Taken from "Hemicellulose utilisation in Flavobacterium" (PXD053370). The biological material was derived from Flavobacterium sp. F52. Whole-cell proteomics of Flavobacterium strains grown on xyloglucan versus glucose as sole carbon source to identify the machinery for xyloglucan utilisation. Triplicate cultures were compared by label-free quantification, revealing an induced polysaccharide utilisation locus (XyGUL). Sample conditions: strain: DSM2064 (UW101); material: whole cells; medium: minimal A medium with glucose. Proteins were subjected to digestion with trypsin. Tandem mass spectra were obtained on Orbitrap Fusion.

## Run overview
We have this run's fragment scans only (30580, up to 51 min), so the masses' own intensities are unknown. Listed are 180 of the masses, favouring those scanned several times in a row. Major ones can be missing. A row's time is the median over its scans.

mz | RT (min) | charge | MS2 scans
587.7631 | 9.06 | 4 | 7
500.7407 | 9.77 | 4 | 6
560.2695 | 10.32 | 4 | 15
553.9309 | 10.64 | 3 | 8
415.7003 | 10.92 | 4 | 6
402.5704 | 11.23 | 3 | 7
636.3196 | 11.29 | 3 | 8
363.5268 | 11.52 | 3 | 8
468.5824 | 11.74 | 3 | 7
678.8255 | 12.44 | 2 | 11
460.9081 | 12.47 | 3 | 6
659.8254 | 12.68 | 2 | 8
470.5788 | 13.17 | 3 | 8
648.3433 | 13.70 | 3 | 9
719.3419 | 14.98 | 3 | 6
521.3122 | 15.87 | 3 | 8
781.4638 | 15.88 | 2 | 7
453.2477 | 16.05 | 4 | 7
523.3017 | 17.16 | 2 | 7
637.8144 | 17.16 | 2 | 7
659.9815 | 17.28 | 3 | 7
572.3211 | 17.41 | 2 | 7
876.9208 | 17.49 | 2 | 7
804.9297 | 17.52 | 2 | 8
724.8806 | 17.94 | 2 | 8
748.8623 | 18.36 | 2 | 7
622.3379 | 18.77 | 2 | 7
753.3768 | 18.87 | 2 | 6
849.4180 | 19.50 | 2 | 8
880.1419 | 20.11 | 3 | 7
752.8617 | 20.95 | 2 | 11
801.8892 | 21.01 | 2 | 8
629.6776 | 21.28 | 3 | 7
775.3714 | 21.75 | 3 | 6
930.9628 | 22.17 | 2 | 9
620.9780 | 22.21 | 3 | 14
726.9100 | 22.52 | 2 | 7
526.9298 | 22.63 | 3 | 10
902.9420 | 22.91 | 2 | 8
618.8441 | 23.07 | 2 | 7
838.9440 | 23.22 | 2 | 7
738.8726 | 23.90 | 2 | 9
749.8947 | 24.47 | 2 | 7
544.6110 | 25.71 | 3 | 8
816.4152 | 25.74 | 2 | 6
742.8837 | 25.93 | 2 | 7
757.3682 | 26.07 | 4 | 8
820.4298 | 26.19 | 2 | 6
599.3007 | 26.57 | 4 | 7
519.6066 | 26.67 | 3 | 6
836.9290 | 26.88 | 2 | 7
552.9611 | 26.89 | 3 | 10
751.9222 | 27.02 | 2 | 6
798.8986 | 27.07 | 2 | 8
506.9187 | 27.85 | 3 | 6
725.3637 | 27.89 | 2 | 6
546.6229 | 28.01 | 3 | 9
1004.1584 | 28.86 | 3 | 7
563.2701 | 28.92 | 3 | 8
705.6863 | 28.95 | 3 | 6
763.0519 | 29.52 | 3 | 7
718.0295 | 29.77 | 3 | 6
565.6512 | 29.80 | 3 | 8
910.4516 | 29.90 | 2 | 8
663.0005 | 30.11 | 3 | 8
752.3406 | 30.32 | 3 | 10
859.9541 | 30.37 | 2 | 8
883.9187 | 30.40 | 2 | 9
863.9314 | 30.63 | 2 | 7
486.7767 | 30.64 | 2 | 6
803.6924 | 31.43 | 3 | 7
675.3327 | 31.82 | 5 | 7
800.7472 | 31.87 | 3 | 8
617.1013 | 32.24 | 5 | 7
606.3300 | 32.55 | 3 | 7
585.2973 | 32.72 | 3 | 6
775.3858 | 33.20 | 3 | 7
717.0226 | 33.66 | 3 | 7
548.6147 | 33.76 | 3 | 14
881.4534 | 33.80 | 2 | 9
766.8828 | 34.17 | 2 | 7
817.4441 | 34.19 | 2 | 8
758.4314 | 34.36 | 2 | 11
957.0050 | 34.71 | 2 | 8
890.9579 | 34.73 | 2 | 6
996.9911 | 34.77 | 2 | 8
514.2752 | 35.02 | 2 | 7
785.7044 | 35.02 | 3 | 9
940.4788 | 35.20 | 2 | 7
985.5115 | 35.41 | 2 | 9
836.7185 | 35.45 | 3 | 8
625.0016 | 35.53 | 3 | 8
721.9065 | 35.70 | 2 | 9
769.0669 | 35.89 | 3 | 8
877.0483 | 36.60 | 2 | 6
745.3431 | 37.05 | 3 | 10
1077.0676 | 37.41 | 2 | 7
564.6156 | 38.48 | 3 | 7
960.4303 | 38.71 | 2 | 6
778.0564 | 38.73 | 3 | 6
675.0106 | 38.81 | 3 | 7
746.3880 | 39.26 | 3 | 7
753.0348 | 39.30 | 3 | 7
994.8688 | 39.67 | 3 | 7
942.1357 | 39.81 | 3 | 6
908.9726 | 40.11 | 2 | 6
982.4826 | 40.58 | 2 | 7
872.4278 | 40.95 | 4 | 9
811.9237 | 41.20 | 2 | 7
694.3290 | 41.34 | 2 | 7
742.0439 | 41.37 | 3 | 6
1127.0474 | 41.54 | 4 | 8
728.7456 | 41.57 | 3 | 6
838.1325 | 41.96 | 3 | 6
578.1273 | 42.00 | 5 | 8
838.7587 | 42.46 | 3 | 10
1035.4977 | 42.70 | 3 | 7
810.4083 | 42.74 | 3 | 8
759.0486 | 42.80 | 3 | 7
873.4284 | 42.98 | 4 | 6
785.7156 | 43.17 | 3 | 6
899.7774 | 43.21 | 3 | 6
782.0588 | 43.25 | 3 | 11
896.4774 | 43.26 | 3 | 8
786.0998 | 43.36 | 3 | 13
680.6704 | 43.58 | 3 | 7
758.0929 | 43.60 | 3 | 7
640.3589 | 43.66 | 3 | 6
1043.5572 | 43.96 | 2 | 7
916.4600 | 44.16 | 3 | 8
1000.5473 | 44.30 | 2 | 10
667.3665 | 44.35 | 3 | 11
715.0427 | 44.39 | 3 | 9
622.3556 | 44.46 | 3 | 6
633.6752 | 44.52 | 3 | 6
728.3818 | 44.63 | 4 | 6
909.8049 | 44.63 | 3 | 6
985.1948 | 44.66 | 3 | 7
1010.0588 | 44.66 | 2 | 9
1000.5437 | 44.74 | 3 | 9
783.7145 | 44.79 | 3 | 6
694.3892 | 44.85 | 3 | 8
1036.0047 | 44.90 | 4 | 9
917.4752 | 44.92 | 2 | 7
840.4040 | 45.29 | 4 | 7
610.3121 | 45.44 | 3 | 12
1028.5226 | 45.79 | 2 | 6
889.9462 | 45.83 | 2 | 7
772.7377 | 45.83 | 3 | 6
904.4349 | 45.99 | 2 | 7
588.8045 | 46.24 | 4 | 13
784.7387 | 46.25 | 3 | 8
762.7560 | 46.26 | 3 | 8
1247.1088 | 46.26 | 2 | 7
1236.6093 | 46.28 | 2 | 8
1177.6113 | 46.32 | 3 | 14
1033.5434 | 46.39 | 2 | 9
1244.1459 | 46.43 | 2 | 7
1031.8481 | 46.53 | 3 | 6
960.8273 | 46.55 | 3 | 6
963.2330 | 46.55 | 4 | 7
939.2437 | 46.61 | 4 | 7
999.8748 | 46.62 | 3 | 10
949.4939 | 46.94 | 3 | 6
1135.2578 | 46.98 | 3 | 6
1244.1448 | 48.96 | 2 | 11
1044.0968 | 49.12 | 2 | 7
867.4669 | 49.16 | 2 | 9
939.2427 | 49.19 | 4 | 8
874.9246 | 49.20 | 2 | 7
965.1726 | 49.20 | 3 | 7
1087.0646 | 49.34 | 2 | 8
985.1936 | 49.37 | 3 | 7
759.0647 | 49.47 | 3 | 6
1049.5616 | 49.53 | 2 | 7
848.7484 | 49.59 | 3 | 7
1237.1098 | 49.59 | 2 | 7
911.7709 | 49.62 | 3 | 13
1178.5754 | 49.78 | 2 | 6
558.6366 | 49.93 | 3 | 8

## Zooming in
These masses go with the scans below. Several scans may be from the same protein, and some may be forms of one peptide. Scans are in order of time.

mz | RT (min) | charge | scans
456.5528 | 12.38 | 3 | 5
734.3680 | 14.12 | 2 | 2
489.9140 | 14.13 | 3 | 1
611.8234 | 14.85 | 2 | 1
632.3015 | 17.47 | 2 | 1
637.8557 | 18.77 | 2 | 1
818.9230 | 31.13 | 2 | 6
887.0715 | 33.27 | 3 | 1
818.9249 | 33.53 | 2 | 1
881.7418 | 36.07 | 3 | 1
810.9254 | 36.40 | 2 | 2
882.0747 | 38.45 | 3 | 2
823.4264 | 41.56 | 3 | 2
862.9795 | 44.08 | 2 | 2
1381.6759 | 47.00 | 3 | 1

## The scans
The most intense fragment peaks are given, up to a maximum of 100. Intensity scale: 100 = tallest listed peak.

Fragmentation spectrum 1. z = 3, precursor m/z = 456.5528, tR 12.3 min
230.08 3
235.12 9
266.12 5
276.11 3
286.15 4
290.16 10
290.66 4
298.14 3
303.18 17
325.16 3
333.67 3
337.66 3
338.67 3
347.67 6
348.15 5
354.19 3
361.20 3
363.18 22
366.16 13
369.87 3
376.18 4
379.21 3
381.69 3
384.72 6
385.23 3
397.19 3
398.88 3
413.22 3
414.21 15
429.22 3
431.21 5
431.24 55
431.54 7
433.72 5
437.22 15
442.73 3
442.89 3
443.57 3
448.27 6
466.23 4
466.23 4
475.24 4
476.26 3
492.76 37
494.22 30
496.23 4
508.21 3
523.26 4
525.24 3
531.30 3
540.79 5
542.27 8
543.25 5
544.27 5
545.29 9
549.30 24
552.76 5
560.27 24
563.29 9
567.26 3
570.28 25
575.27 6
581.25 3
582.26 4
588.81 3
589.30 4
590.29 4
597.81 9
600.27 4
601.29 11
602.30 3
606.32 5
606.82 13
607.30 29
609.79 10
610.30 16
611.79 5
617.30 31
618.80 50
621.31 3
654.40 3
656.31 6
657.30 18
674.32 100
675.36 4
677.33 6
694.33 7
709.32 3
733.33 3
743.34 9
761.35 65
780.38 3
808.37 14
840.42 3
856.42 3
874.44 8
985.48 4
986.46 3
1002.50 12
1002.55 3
Ranking: {"MPHQLSGGEQQR": "99%"}
Interpreted peaks:
y6	674.32
y7	761.35
y3	431.24
y11^2+	618.80
y5	617.30
b4	494.22
b5	607.30
y10^2+	570.28
y4	560.27
internal PHQ	363.18
y6-NH3	657.30
y2	303.18
y11-NH3^2+	610.30
y3-NH3	414.21
b8	808.37
b3	366.16
y9	1002.50
y11-H2O^2+	609.79
internal PHQLS	563.29
y7-H2O	743.34
y8	874.44
y4-H2O	542.27
b6	694.33
y6-H2O	656.31
b6^2+	347.67
y4-NH3	543.25
b3-H2O	348.15
internal HQ	266.12
y5-NH3	600.27
y9-NH3	985.48
y2-NH3	286.15
b7^2+	376.18
internal HQL	379.21
b6-H2O^2+	338.67
internal PHQL	476.26
y3-H2O	413.22
y6^2+	337.66
b7-H2O	733.33
y8-H2O	856.42
a8	780.38

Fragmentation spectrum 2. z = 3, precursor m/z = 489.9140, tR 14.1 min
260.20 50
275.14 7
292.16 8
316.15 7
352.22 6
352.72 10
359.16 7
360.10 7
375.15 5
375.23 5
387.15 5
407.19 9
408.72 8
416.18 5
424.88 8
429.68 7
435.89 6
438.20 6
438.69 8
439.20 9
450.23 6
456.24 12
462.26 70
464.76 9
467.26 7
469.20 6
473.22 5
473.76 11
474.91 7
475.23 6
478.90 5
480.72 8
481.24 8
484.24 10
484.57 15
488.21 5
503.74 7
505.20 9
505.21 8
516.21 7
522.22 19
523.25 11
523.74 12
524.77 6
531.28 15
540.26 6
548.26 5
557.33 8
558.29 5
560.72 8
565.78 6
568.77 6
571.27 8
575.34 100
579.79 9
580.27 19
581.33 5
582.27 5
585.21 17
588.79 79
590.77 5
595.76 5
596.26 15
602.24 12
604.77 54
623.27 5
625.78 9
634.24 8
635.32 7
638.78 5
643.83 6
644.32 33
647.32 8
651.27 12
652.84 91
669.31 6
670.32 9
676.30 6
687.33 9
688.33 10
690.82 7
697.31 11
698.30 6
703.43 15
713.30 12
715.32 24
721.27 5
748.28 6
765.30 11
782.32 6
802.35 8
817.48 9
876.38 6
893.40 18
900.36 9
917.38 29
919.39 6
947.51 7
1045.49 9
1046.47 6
Ranking: {"YKDDENKISDLK": "99%"}
Interpreted peaks:
y5	575.34
y11^2+	652.84
y10^2+	588.79
y4	462.26
b10^2+	604.77
y2	260.20
y11-NH3^2+	644.32
b4	522.22
y10-NH3^2+	580.27
b7	893.40
y9^2+	531.28
y6	703.43
b10-NH3^2+	596.26
p-NH3^3+ iso1	484.57
b5	651.27
b6	765.30
y8^2+	473.76
p-NH3^3+	484.24
b3	407.19
y10-H2O^2+	579.79
y7	817.48
y8-H2O^2+	464.76
y5-H2O	557.33
b7-NH3^2+	438.69
b2	292.16
b5-NH3	634.24
b8^2+	503.74
internal KDD	359.16
internal ISD	316.15
y11-H2O^2+	643.83
b6-NH3	748.28
b7-H2O^2+	438.20
y6^2+	352.22
b10-H2O^2+	595.76
a5	623.27

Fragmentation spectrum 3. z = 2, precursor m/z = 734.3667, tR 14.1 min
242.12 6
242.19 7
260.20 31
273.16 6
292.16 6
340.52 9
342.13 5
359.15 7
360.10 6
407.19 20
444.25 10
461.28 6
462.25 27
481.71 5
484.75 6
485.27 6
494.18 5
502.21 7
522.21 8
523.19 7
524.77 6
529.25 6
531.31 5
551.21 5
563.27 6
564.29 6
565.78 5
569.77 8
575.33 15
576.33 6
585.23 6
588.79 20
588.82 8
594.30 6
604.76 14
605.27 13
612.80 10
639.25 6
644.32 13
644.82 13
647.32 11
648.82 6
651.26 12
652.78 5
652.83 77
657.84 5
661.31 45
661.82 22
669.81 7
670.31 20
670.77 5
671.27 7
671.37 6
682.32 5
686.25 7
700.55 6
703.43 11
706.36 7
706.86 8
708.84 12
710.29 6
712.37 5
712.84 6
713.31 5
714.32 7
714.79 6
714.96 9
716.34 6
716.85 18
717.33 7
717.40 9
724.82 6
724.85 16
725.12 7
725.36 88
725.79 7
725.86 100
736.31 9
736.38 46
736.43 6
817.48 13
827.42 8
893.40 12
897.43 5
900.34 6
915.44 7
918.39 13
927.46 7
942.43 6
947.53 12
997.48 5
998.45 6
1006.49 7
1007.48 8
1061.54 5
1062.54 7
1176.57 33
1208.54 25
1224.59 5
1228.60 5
Same neutral mass as scan 2, at another charge and at about the same time. The peaks in common include that scan's b10^2+, y2, y4, y5, y6, y7, y10^2+ and y11^2+.
Ranking: {"YKDDENKISDLK": "99%"}
Interpreted peaks:
p-NH3^2+	725.86
p-H2O^2+	725.36
y11^2+	652.83
b11^2+	661.31
y10	1176.57
y2	260.20
y4	462.25
b10	1208.54
b3	407.19
y10^2+	588.79
y5	575.33
b10^2+	604.76
y11-NH3^2+ iso1	644.82
y11-NH3^2+	644.32
y7	817.48
b7	893.40
b5	651.26
y6	703.43
y4-H2O	444.25
b4	522.21
b8	1006.49
internal KDD	359.15
y2-H2O	242.19
internal ENKI	485.27
b2	292.16
internal DDE	360.10
y9	1061.54

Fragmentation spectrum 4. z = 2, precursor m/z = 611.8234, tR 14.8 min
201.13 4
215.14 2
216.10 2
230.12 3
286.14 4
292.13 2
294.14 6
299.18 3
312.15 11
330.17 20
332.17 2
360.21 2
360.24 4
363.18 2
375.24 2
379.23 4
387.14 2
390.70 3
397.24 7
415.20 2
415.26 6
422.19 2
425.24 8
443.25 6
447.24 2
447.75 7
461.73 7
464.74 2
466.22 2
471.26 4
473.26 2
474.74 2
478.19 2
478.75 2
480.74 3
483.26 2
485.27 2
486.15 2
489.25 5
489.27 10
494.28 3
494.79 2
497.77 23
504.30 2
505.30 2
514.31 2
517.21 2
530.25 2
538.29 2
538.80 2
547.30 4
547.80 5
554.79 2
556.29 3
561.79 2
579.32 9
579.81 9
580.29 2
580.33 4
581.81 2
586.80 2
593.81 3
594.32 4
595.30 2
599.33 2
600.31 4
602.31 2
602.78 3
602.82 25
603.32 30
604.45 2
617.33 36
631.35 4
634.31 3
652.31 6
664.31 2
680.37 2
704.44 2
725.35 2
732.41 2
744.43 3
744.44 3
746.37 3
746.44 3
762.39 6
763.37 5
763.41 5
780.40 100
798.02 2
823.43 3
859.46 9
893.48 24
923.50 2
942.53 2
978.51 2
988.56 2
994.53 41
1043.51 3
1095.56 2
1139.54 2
Ranking: {"EVTIYQEGRK": "99%"}
Interpreted peaks:
y6	780.40
y8	994.53
y5	617.33
p-NH3^2+	603.32
p-H2O^2+	602.82
y7	893.48
y8^2+	497.77
b3	330.17
b3-H2O	312.15
y4	489.27
b4-H2O	425.24
b4	443.25
y6-H2O	762.39
y6-NH3	763.37
y5-NH3	600.31
a2	201.13
y9^2+	547.30
y4-H2O	471.26
y3	360.24
y6^2+	390.70
y5-H2O	599.33
y9-H2O^2+ iso1	538.80
y9-H2O^2+	538.29
internal YQ	292.13
y7^2+	447.24
Likely also present: SM(ox)KDIQGALSR [z=2] - b4 478.19, y6 631.35, y7 744.43, y8 859.46

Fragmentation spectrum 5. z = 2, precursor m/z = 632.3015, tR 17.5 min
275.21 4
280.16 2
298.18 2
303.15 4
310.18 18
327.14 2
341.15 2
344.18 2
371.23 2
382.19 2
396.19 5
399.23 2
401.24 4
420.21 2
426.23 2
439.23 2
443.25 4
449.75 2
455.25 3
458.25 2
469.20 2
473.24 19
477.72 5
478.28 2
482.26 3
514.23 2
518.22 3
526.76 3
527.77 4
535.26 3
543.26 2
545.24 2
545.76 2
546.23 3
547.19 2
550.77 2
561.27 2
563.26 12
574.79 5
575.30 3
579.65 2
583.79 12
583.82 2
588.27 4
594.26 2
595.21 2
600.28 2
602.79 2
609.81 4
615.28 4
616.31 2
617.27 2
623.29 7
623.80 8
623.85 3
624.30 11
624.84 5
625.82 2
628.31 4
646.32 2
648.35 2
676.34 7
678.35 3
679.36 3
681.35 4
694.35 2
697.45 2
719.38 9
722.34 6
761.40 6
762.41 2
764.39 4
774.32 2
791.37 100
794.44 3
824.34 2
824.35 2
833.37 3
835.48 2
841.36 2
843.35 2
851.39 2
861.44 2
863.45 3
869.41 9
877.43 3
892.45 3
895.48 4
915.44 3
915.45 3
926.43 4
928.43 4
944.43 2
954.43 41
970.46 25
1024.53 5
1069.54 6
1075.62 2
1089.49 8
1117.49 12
Ranking: {"YRENLDYYK": "99%"}
Interpreted peaks:
b6	791.37
b7	954.43
y3	473.24
y2	310.18
b4	563.26
b8	1117.49
a8	1089.49
b5	676.34
p-H2O^2+	623.29
b7^2+	477.72
b6^2+	396.19
y7-H2O	926.43
y4	588.27
b4-NH3	546.23
a4	535.26
b7-NH3^2+	469.20
y8^2+	550.77
a5	648.35
b4-H2O	545.24
y7	944.43

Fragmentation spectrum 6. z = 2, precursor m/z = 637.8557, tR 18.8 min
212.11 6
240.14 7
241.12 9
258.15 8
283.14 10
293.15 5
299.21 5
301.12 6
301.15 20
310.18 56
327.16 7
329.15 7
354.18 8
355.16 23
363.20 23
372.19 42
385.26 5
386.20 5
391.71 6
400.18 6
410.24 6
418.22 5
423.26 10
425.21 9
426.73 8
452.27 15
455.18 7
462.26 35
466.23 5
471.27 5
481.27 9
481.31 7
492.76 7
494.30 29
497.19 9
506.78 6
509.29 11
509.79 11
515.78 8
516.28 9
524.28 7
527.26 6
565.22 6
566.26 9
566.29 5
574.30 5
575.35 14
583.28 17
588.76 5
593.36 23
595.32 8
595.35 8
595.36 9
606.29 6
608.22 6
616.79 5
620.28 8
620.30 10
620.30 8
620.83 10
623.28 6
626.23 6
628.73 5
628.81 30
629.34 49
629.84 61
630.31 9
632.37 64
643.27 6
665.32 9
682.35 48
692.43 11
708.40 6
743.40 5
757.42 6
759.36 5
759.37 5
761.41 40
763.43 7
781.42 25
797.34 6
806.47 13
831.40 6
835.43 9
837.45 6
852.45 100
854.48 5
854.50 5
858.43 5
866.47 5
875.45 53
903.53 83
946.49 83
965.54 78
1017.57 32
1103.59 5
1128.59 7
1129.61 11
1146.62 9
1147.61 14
Ranking: {"KENPNVVALYK": "98%"}
Interpreted peaks:
b8	852.45
y8	903.53
b9	965.54
p-NH3^2+ iso1	629.84
y2	310.18
p-NH3^2+	629.34
b6	682.35
b3	372.19
y9	1017.57
y4	494.30
b7	781.42
b3-NH3	355.16
y5	593.36
b5	583.28
y8^2+	452.27
y7	806.47
y9^2+ iso1	509.79
y6	692.43
y9^2+	509.29
y3	423.26
b5-H2O^2+	283.14
b2-NH3	241.12
internal PNVVA	481.27
y10	1146.62
internal NPNV	425.21
b8-NH3	835.43
b6-NH3	665.32
b5-NH3	566.26
b8^2+	426.73
b3-H2O	354.18
b10	1128.59
b2-H2O	240.14
internal ENPN	455.18
internal PNVV	410.24
b8-NH3^2+	418.22
y2-NH3	293.15

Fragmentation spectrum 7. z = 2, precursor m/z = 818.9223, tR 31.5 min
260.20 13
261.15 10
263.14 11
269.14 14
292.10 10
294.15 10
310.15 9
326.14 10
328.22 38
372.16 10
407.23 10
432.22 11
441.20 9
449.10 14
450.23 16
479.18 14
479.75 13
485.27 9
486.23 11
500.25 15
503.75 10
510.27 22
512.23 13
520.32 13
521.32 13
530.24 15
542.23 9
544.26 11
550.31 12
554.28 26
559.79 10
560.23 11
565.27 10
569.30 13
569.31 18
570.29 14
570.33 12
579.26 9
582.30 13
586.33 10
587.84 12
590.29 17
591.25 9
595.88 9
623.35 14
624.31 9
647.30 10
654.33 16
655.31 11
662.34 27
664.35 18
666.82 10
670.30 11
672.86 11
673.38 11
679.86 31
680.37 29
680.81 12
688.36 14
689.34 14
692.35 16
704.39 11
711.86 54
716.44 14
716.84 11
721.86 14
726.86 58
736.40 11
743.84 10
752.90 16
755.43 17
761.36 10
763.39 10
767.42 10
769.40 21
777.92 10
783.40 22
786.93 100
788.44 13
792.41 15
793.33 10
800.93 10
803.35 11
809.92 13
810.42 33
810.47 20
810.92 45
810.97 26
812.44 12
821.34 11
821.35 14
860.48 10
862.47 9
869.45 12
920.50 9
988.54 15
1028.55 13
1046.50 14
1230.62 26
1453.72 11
Ranking: {"TIIMATHDYALLM(ox)K": "85%", "TILMATHDYALLM(ox)K": "15%"}
The I/L forms fit the peaks equally well.
Interpreted peaks for the leading candidate:
p-CH4SO^2+	786.93
y12^2+	711.86
b3	328.22
y12-CH4SO^2+	679.86
y9^2+	554.28
b11	1230.62
b9	1046.50
y4	520.32
p-H2O^2+	809.92
y7	869.45
y3	407.23
y2	294.15

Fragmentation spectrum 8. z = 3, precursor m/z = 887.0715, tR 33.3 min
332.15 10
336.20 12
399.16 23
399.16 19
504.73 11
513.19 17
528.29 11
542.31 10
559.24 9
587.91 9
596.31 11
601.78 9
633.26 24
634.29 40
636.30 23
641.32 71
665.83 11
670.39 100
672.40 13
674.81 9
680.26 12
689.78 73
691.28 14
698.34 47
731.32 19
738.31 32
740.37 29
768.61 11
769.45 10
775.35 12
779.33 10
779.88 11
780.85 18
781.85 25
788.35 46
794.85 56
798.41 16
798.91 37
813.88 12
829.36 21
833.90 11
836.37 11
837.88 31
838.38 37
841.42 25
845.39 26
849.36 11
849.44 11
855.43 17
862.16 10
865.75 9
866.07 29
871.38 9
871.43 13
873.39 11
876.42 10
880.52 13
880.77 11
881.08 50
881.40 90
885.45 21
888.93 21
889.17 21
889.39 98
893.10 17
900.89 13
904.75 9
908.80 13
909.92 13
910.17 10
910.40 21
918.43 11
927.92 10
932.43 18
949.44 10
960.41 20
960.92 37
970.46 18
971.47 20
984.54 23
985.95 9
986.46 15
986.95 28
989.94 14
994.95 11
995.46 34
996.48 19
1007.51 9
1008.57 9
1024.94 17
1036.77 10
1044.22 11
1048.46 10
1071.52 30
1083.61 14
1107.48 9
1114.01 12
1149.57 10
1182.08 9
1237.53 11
Ranking: {"YKENFDHNSENPLTETFM(ox)ISAR": "90%"}
Interpreted peaks:
p-NH3^3+	881.40
b11^2+	689.78
y11^2+	641.32
b13^2+	794.85
p-H2O^3+	881.08
y12^2+	698.34
b12^2+	738.31
y9	1071.52
y6	740.37
b14^2+	845.39
y7	841.42
y8 iso1	971.47
b16^2+	960.41
y8	970.46
b17-H2O^2+	1024.94
b15-H2O^2+	900.89
b15^2+	909.92
b14-H2O^2+	836.37
b6-H2O	779.33
b8	1048.46
y9-CH4SO	1007.51
b18^2+	1107.48
b9-H2O^2+	559.24

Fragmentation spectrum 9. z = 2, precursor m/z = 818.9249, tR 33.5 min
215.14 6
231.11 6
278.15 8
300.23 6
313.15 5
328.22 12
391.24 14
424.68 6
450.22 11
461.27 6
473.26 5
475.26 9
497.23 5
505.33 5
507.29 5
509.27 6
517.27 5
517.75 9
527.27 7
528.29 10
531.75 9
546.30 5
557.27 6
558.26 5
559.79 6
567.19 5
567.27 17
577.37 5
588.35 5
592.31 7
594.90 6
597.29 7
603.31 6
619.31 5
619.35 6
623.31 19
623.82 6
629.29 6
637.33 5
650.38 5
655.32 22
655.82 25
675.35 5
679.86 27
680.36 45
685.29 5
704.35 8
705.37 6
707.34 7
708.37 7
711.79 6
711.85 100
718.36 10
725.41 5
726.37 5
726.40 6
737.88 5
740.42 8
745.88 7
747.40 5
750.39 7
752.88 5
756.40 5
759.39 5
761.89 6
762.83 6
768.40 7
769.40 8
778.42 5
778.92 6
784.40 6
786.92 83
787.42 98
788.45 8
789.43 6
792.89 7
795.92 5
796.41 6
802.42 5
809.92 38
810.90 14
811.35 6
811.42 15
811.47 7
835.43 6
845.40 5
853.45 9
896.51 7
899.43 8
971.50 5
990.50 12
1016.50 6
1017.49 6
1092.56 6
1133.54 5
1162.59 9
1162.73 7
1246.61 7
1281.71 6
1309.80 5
Ranking: {"TIIM(ox)ATHDYALLMK": "85%", "TILM(ox)ATHDYALLMK": "15%"}
The I/L forms fit the peaks equally well.
Interpreted peaks for the leading candidate:
y12^2+	711.85
p-CH4SO^2+ iso1	787.42
p-CH4SO^2+	786.92
b12^2+	680.36
p-H2O^2+	809.92
y12-CH4SO^2+	679.86
y11^2+ iso1	655.82
y11^2+	655.32
y11-CH4SO^2+	623.31
b10^2+	567.27
y3	391.24
y8	990.50
b3	328.22
b8^2+	450.22
b5-H2O	528.29
b9^2+	531.75
y7	853.45
b4	475.26
y10	1162.59
b8	899.43
y2	278.15
b13^2+	745.88
b11	1246.61
y13^2+	768.40
b2	215.14
a3	300.23
b7	784.40
y7-H2O	835.43
b10-H2O^2+	558.26
a7	756.40
y13-H2O^2+	759.39
b5	546.30
b10	1133.54

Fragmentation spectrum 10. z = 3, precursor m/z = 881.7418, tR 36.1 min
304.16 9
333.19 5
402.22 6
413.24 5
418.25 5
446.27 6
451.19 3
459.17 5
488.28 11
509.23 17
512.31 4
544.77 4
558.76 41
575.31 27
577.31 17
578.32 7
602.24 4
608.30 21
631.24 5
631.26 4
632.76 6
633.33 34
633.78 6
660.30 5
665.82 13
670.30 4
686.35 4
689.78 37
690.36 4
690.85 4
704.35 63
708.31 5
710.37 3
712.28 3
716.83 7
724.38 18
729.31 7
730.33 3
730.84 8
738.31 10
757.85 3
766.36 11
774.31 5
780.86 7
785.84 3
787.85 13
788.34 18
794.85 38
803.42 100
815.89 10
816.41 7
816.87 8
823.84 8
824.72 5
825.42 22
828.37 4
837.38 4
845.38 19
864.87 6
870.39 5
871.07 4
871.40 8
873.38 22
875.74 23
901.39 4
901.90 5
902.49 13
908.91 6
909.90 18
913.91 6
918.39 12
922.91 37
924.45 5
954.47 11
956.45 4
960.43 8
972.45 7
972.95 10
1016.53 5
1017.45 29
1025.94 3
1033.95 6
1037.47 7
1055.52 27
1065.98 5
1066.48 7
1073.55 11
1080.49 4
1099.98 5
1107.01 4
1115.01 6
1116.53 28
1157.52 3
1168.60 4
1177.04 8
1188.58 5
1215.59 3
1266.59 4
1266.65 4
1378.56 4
Relative to scan 8, this peptide measures about 15.99 Da lighter. Recurring here: scan 8's b11^2+, b12^2+, b13^2+, b14^2+, b15^2+ and b16^2+. Shifted by that mass, divided by the ion's charge: scan 8's y6 to 724.38, y7 to 825.42, y8 to 954.47, y9 to 1055.52, y11^2+ to 633.33.
Ranking: {"YKENFDHNSENPLTETFMISAR": "90%"}
Interpreted peaks:
b13^2+	794.85
b11^2+	689.78
y11^2+	633.33
y9	1055.52
p-H2O^3+	875.74
y7	825.42
b14^2+	845.38
y6	724.38
b15^2+	909.90
y5	577.31
y8	954.47
b12^2+	738.31
y17-H2O^2+ iso1	972.95
b16^2+	960.43
b12-H2O^2+	729.31
y17-H2O^2+	972.45
b10^2+	632.76
y4	446.27
b17^2+	1033.95
y3	333.19
y10	1168.60
b11	1378.56
b13-H2O^2+	785.84

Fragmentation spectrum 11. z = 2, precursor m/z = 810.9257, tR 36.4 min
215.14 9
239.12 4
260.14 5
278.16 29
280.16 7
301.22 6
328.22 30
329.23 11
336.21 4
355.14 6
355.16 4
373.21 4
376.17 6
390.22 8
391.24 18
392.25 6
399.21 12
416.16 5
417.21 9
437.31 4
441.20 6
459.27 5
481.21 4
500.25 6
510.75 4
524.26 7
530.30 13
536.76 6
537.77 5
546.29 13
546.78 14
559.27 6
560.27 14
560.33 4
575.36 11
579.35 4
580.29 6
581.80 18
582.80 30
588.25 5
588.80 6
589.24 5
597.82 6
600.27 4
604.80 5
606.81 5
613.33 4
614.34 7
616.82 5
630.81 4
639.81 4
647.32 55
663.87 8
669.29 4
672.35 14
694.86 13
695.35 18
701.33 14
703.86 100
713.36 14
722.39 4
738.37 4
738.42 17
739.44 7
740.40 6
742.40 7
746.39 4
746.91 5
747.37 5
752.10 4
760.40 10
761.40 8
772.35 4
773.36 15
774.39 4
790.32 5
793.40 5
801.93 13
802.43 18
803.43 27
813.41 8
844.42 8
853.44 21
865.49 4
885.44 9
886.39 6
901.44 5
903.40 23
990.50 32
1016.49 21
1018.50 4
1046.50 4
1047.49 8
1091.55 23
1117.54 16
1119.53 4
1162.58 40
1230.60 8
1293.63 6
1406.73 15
Compared with scan 7, the neutral mass is about 15.99 Da lighter. Recurring here: scan 7's b3, b9 and b11. Moved by the same mass, divided by the ion's charge: scan 7's y2 to 278.16, y3 to 391.24, y7 to 853.44, y9^2+ to 546.29, y12^2+ to 703.86.
Ranking: {"TIIMATHDYALLMK": "85%", "TILMATHDYALLMK": "15%"}
The I/L forms fit the peaks equally well.
Interpreted peaks for the leading candidate:
y12^2+	703.86
y11^2+	647.32
y10	1162.58
y8	990.50
b3	328.22
y2	278.16
y9	1091.55
y7	853.44
y12-NH3^2+	695.35
p-NH3^2+	802.43
y3	391.24
y10^2+	581.80
y6	738.42
b10	1117.54
y12	1406.73
b12^2+	672.35
y12-H2O^2+	694.86
b5	530.30
y9^2+	546.29
p-H2O^2+	801.93
y5	575.36
y13^2+	760.40
b2	215.14
b11	1230.60
b10^2+	559.27
y11	1293.63
b4	459.27
y2-H2O	260.14
y9-NH3^2+	537.77
b11-H2O^2+	606.81
b6-H2O	613.33
a9	1018.50
b9	1046.50

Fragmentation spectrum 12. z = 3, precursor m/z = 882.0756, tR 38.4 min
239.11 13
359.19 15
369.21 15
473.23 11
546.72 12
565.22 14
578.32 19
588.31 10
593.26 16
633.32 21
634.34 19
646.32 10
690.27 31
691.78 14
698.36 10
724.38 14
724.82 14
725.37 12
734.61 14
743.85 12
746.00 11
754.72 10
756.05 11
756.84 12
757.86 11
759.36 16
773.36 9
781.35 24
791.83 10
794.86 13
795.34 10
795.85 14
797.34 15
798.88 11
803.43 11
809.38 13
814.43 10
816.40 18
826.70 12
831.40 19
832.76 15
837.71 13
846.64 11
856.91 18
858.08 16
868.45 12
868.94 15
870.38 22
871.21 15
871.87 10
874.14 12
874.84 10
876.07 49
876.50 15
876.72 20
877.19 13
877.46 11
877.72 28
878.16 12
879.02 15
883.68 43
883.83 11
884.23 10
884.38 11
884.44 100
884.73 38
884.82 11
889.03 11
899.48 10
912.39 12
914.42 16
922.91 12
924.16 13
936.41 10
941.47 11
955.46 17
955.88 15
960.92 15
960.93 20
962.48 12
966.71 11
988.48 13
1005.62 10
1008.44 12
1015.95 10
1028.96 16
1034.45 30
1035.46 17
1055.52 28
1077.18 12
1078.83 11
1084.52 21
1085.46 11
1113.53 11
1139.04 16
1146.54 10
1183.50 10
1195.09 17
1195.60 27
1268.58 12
Ranking: {"YKENFDHNSEN(deam)PLTETFMISAR": "20%", "YKENFDHN(deam)SENPLTETFMISAR": "10%"}
Localization is not certain.
Interpreted peaks for the leading candidate:
p-H2O^3+	876.07
b11^2+	690.27
b17^2+	1034.45
y9	1055.52
y11^2+	633.32
b16^2+	960.92
b6	797.34
y6	724.38
b13^2+ iso1	795.85
y14^2+	798.88
b13^2+	795.34

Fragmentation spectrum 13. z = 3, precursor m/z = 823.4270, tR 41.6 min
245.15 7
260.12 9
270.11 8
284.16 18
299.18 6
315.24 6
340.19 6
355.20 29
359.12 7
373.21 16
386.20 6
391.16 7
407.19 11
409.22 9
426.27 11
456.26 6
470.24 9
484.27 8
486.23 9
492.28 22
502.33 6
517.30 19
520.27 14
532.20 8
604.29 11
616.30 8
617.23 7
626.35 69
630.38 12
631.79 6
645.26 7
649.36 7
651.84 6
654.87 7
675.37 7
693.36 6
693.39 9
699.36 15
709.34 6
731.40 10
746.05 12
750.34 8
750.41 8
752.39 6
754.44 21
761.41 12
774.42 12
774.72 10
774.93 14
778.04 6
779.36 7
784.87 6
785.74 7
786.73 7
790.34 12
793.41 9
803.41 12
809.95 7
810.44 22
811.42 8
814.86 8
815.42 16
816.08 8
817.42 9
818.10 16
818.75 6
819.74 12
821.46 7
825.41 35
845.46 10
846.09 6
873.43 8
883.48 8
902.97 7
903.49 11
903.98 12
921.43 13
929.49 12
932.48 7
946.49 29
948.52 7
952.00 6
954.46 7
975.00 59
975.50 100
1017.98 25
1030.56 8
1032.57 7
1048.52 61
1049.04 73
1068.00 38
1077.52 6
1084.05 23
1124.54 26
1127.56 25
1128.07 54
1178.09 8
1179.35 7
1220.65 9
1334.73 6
Ranking: {"ITSAFGSDAATIGVFFEKPPVEGK": "99%"}
Interpreted peaks:
y19^2+ iso1	975.50
y6	626.35
y20^2+	1048.52
y19^2+	975.00
y22^2+ iso1	1128.07
y18^2+	946.49
b4-H2O	355.20
b22-NH3^2+	1124.54
y22^2+	1127.56
y21^2+	1084.05
a5	492.28
y7	754.44
b3-H2O	284.16
b4	373.21
b5	520.27
y14^2+ iso1	774.93
b10	921.43
y14^2+	774.42
y16^2+	845.46
internal TSA	260.12
p-H2O^3+	817.42
y8	883.48
y9	1030.56
y23^2+	1178.09
b8	779.36
y23^3+	785.74
y15^2+	809.95
y17^2+	902.97

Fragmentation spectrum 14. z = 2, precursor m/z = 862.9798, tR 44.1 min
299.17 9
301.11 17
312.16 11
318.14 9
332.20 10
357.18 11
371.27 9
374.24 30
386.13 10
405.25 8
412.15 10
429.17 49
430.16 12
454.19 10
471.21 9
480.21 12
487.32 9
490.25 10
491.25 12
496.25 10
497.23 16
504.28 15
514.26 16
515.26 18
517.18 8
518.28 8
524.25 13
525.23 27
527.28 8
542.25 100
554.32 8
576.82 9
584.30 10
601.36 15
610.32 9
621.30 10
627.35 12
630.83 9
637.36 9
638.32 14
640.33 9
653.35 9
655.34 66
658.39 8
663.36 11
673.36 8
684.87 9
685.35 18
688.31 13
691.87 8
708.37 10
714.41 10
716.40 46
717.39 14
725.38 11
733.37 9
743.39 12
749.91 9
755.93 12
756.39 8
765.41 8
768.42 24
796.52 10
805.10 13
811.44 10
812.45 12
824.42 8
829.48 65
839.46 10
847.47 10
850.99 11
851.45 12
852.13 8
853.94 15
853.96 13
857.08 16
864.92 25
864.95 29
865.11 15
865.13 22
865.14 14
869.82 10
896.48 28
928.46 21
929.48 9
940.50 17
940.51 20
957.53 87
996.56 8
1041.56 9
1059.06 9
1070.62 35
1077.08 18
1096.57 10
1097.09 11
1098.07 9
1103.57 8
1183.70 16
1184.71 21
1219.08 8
Ranking: {"ANDQILLQIDNILNK": "99%"}
Interpreted peaks:
b5	542.25
y8	957.53
b6	655.34
y7	829.48
b4	429.17
y6	716.40
y9	1070.62
y3	374.24
b8	896.48
b5-NH3	525.23
b7	768.42
y10 iso1	1184.71
y8-NH3	940.51
b3	301.11
a5	514.26
y10	1183.70
y5	601.36
b6-NH3	638.32
p-H2O^2+	853.96
b5-H2O	524.25
y7-NH3	812.45
b4-NH3	412.15
y4	487.32

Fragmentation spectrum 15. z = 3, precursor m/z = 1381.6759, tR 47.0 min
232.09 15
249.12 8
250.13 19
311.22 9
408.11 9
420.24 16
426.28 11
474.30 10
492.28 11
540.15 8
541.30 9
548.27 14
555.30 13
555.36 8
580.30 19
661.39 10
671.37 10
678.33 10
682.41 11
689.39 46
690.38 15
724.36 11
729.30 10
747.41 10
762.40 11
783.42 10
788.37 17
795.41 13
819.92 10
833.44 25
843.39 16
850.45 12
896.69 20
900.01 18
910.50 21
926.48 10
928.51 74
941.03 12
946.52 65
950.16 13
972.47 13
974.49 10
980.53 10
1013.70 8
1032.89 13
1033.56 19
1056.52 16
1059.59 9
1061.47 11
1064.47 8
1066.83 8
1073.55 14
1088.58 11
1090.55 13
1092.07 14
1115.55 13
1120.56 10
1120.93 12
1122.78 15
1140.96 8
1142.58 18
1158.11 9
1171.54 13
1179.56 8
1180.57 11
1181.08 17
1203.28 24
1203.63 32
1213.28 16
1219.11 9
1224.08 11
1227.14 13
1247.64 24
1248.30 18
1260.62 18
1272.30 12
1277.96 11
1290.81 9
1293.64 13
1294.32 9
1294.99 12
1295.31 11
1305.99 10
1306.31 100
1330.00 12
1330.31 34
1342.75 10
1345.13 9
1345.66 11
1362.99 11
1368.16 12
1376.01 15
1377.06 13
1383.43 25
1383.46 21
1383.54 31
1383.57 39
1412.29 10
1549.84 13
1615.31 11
Ranking: none found

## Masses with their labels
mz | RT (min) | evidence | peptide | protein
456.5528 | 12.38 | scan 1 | MPHQLSGGEQQR | Cell division transport system ATP-binding protein (A0ABY0LKF8)
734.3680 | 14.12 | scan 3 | YKDDENKISDLK | -
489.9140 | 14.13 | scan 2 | YKDDENKISDLK | -
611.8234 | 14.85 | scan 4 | EVTIYQEGRK | Cell division transport system ATP-binding protein (A0ABY0LKF8)
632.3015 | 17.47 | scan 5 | YRENLDYYK | -
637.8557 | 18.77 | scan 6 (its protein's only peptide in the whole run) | KENPNVVALYK | TlpA family protein disulfide reductase (A0AA94F1A0) (rests on one peptide)
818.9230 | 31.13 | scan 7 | TIIMATHDYALLM(ox)K | a variant or close relative of Cell division transport system ATP-binding protein (A0ABY0LKF8)
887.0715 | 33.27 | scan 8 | YKENFDHNSENPLTETFM(ox)ISAR | -
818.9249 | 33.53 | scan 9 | TIIM(ox)ATHDYALLMK | a variant or close relative of Cell division transport system ATP-binding protein (A0ABY0LKF8)
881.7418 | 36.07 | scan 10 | YKENFDHNSENPLTETFMISAR | -
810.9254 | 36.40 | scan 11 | TIIMATHDYALLMK | a variant or close relative of Cell division transport system ATP-binding protein (A0ABY0LKF8)
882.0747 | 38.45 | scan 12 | YKENFDHNSEN(deam)PLTETFMISAR (only a guess) | -
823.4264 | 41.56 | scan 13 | ITSAFGSDAATIGVFFEKPPVEGK | -
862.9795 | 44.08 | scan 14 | ANDQILLQIDNILNK | -
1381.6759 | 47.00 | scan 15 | unlabelled | -

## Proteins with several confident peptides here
- Scans 1, 4, 7, 9 and 11: 3 peptides of Cell division transport system ATP-binding protein (SAMN02927916_1665, A0ABY0LKF8, Flavobacterium anhuiense) or of its close relatives.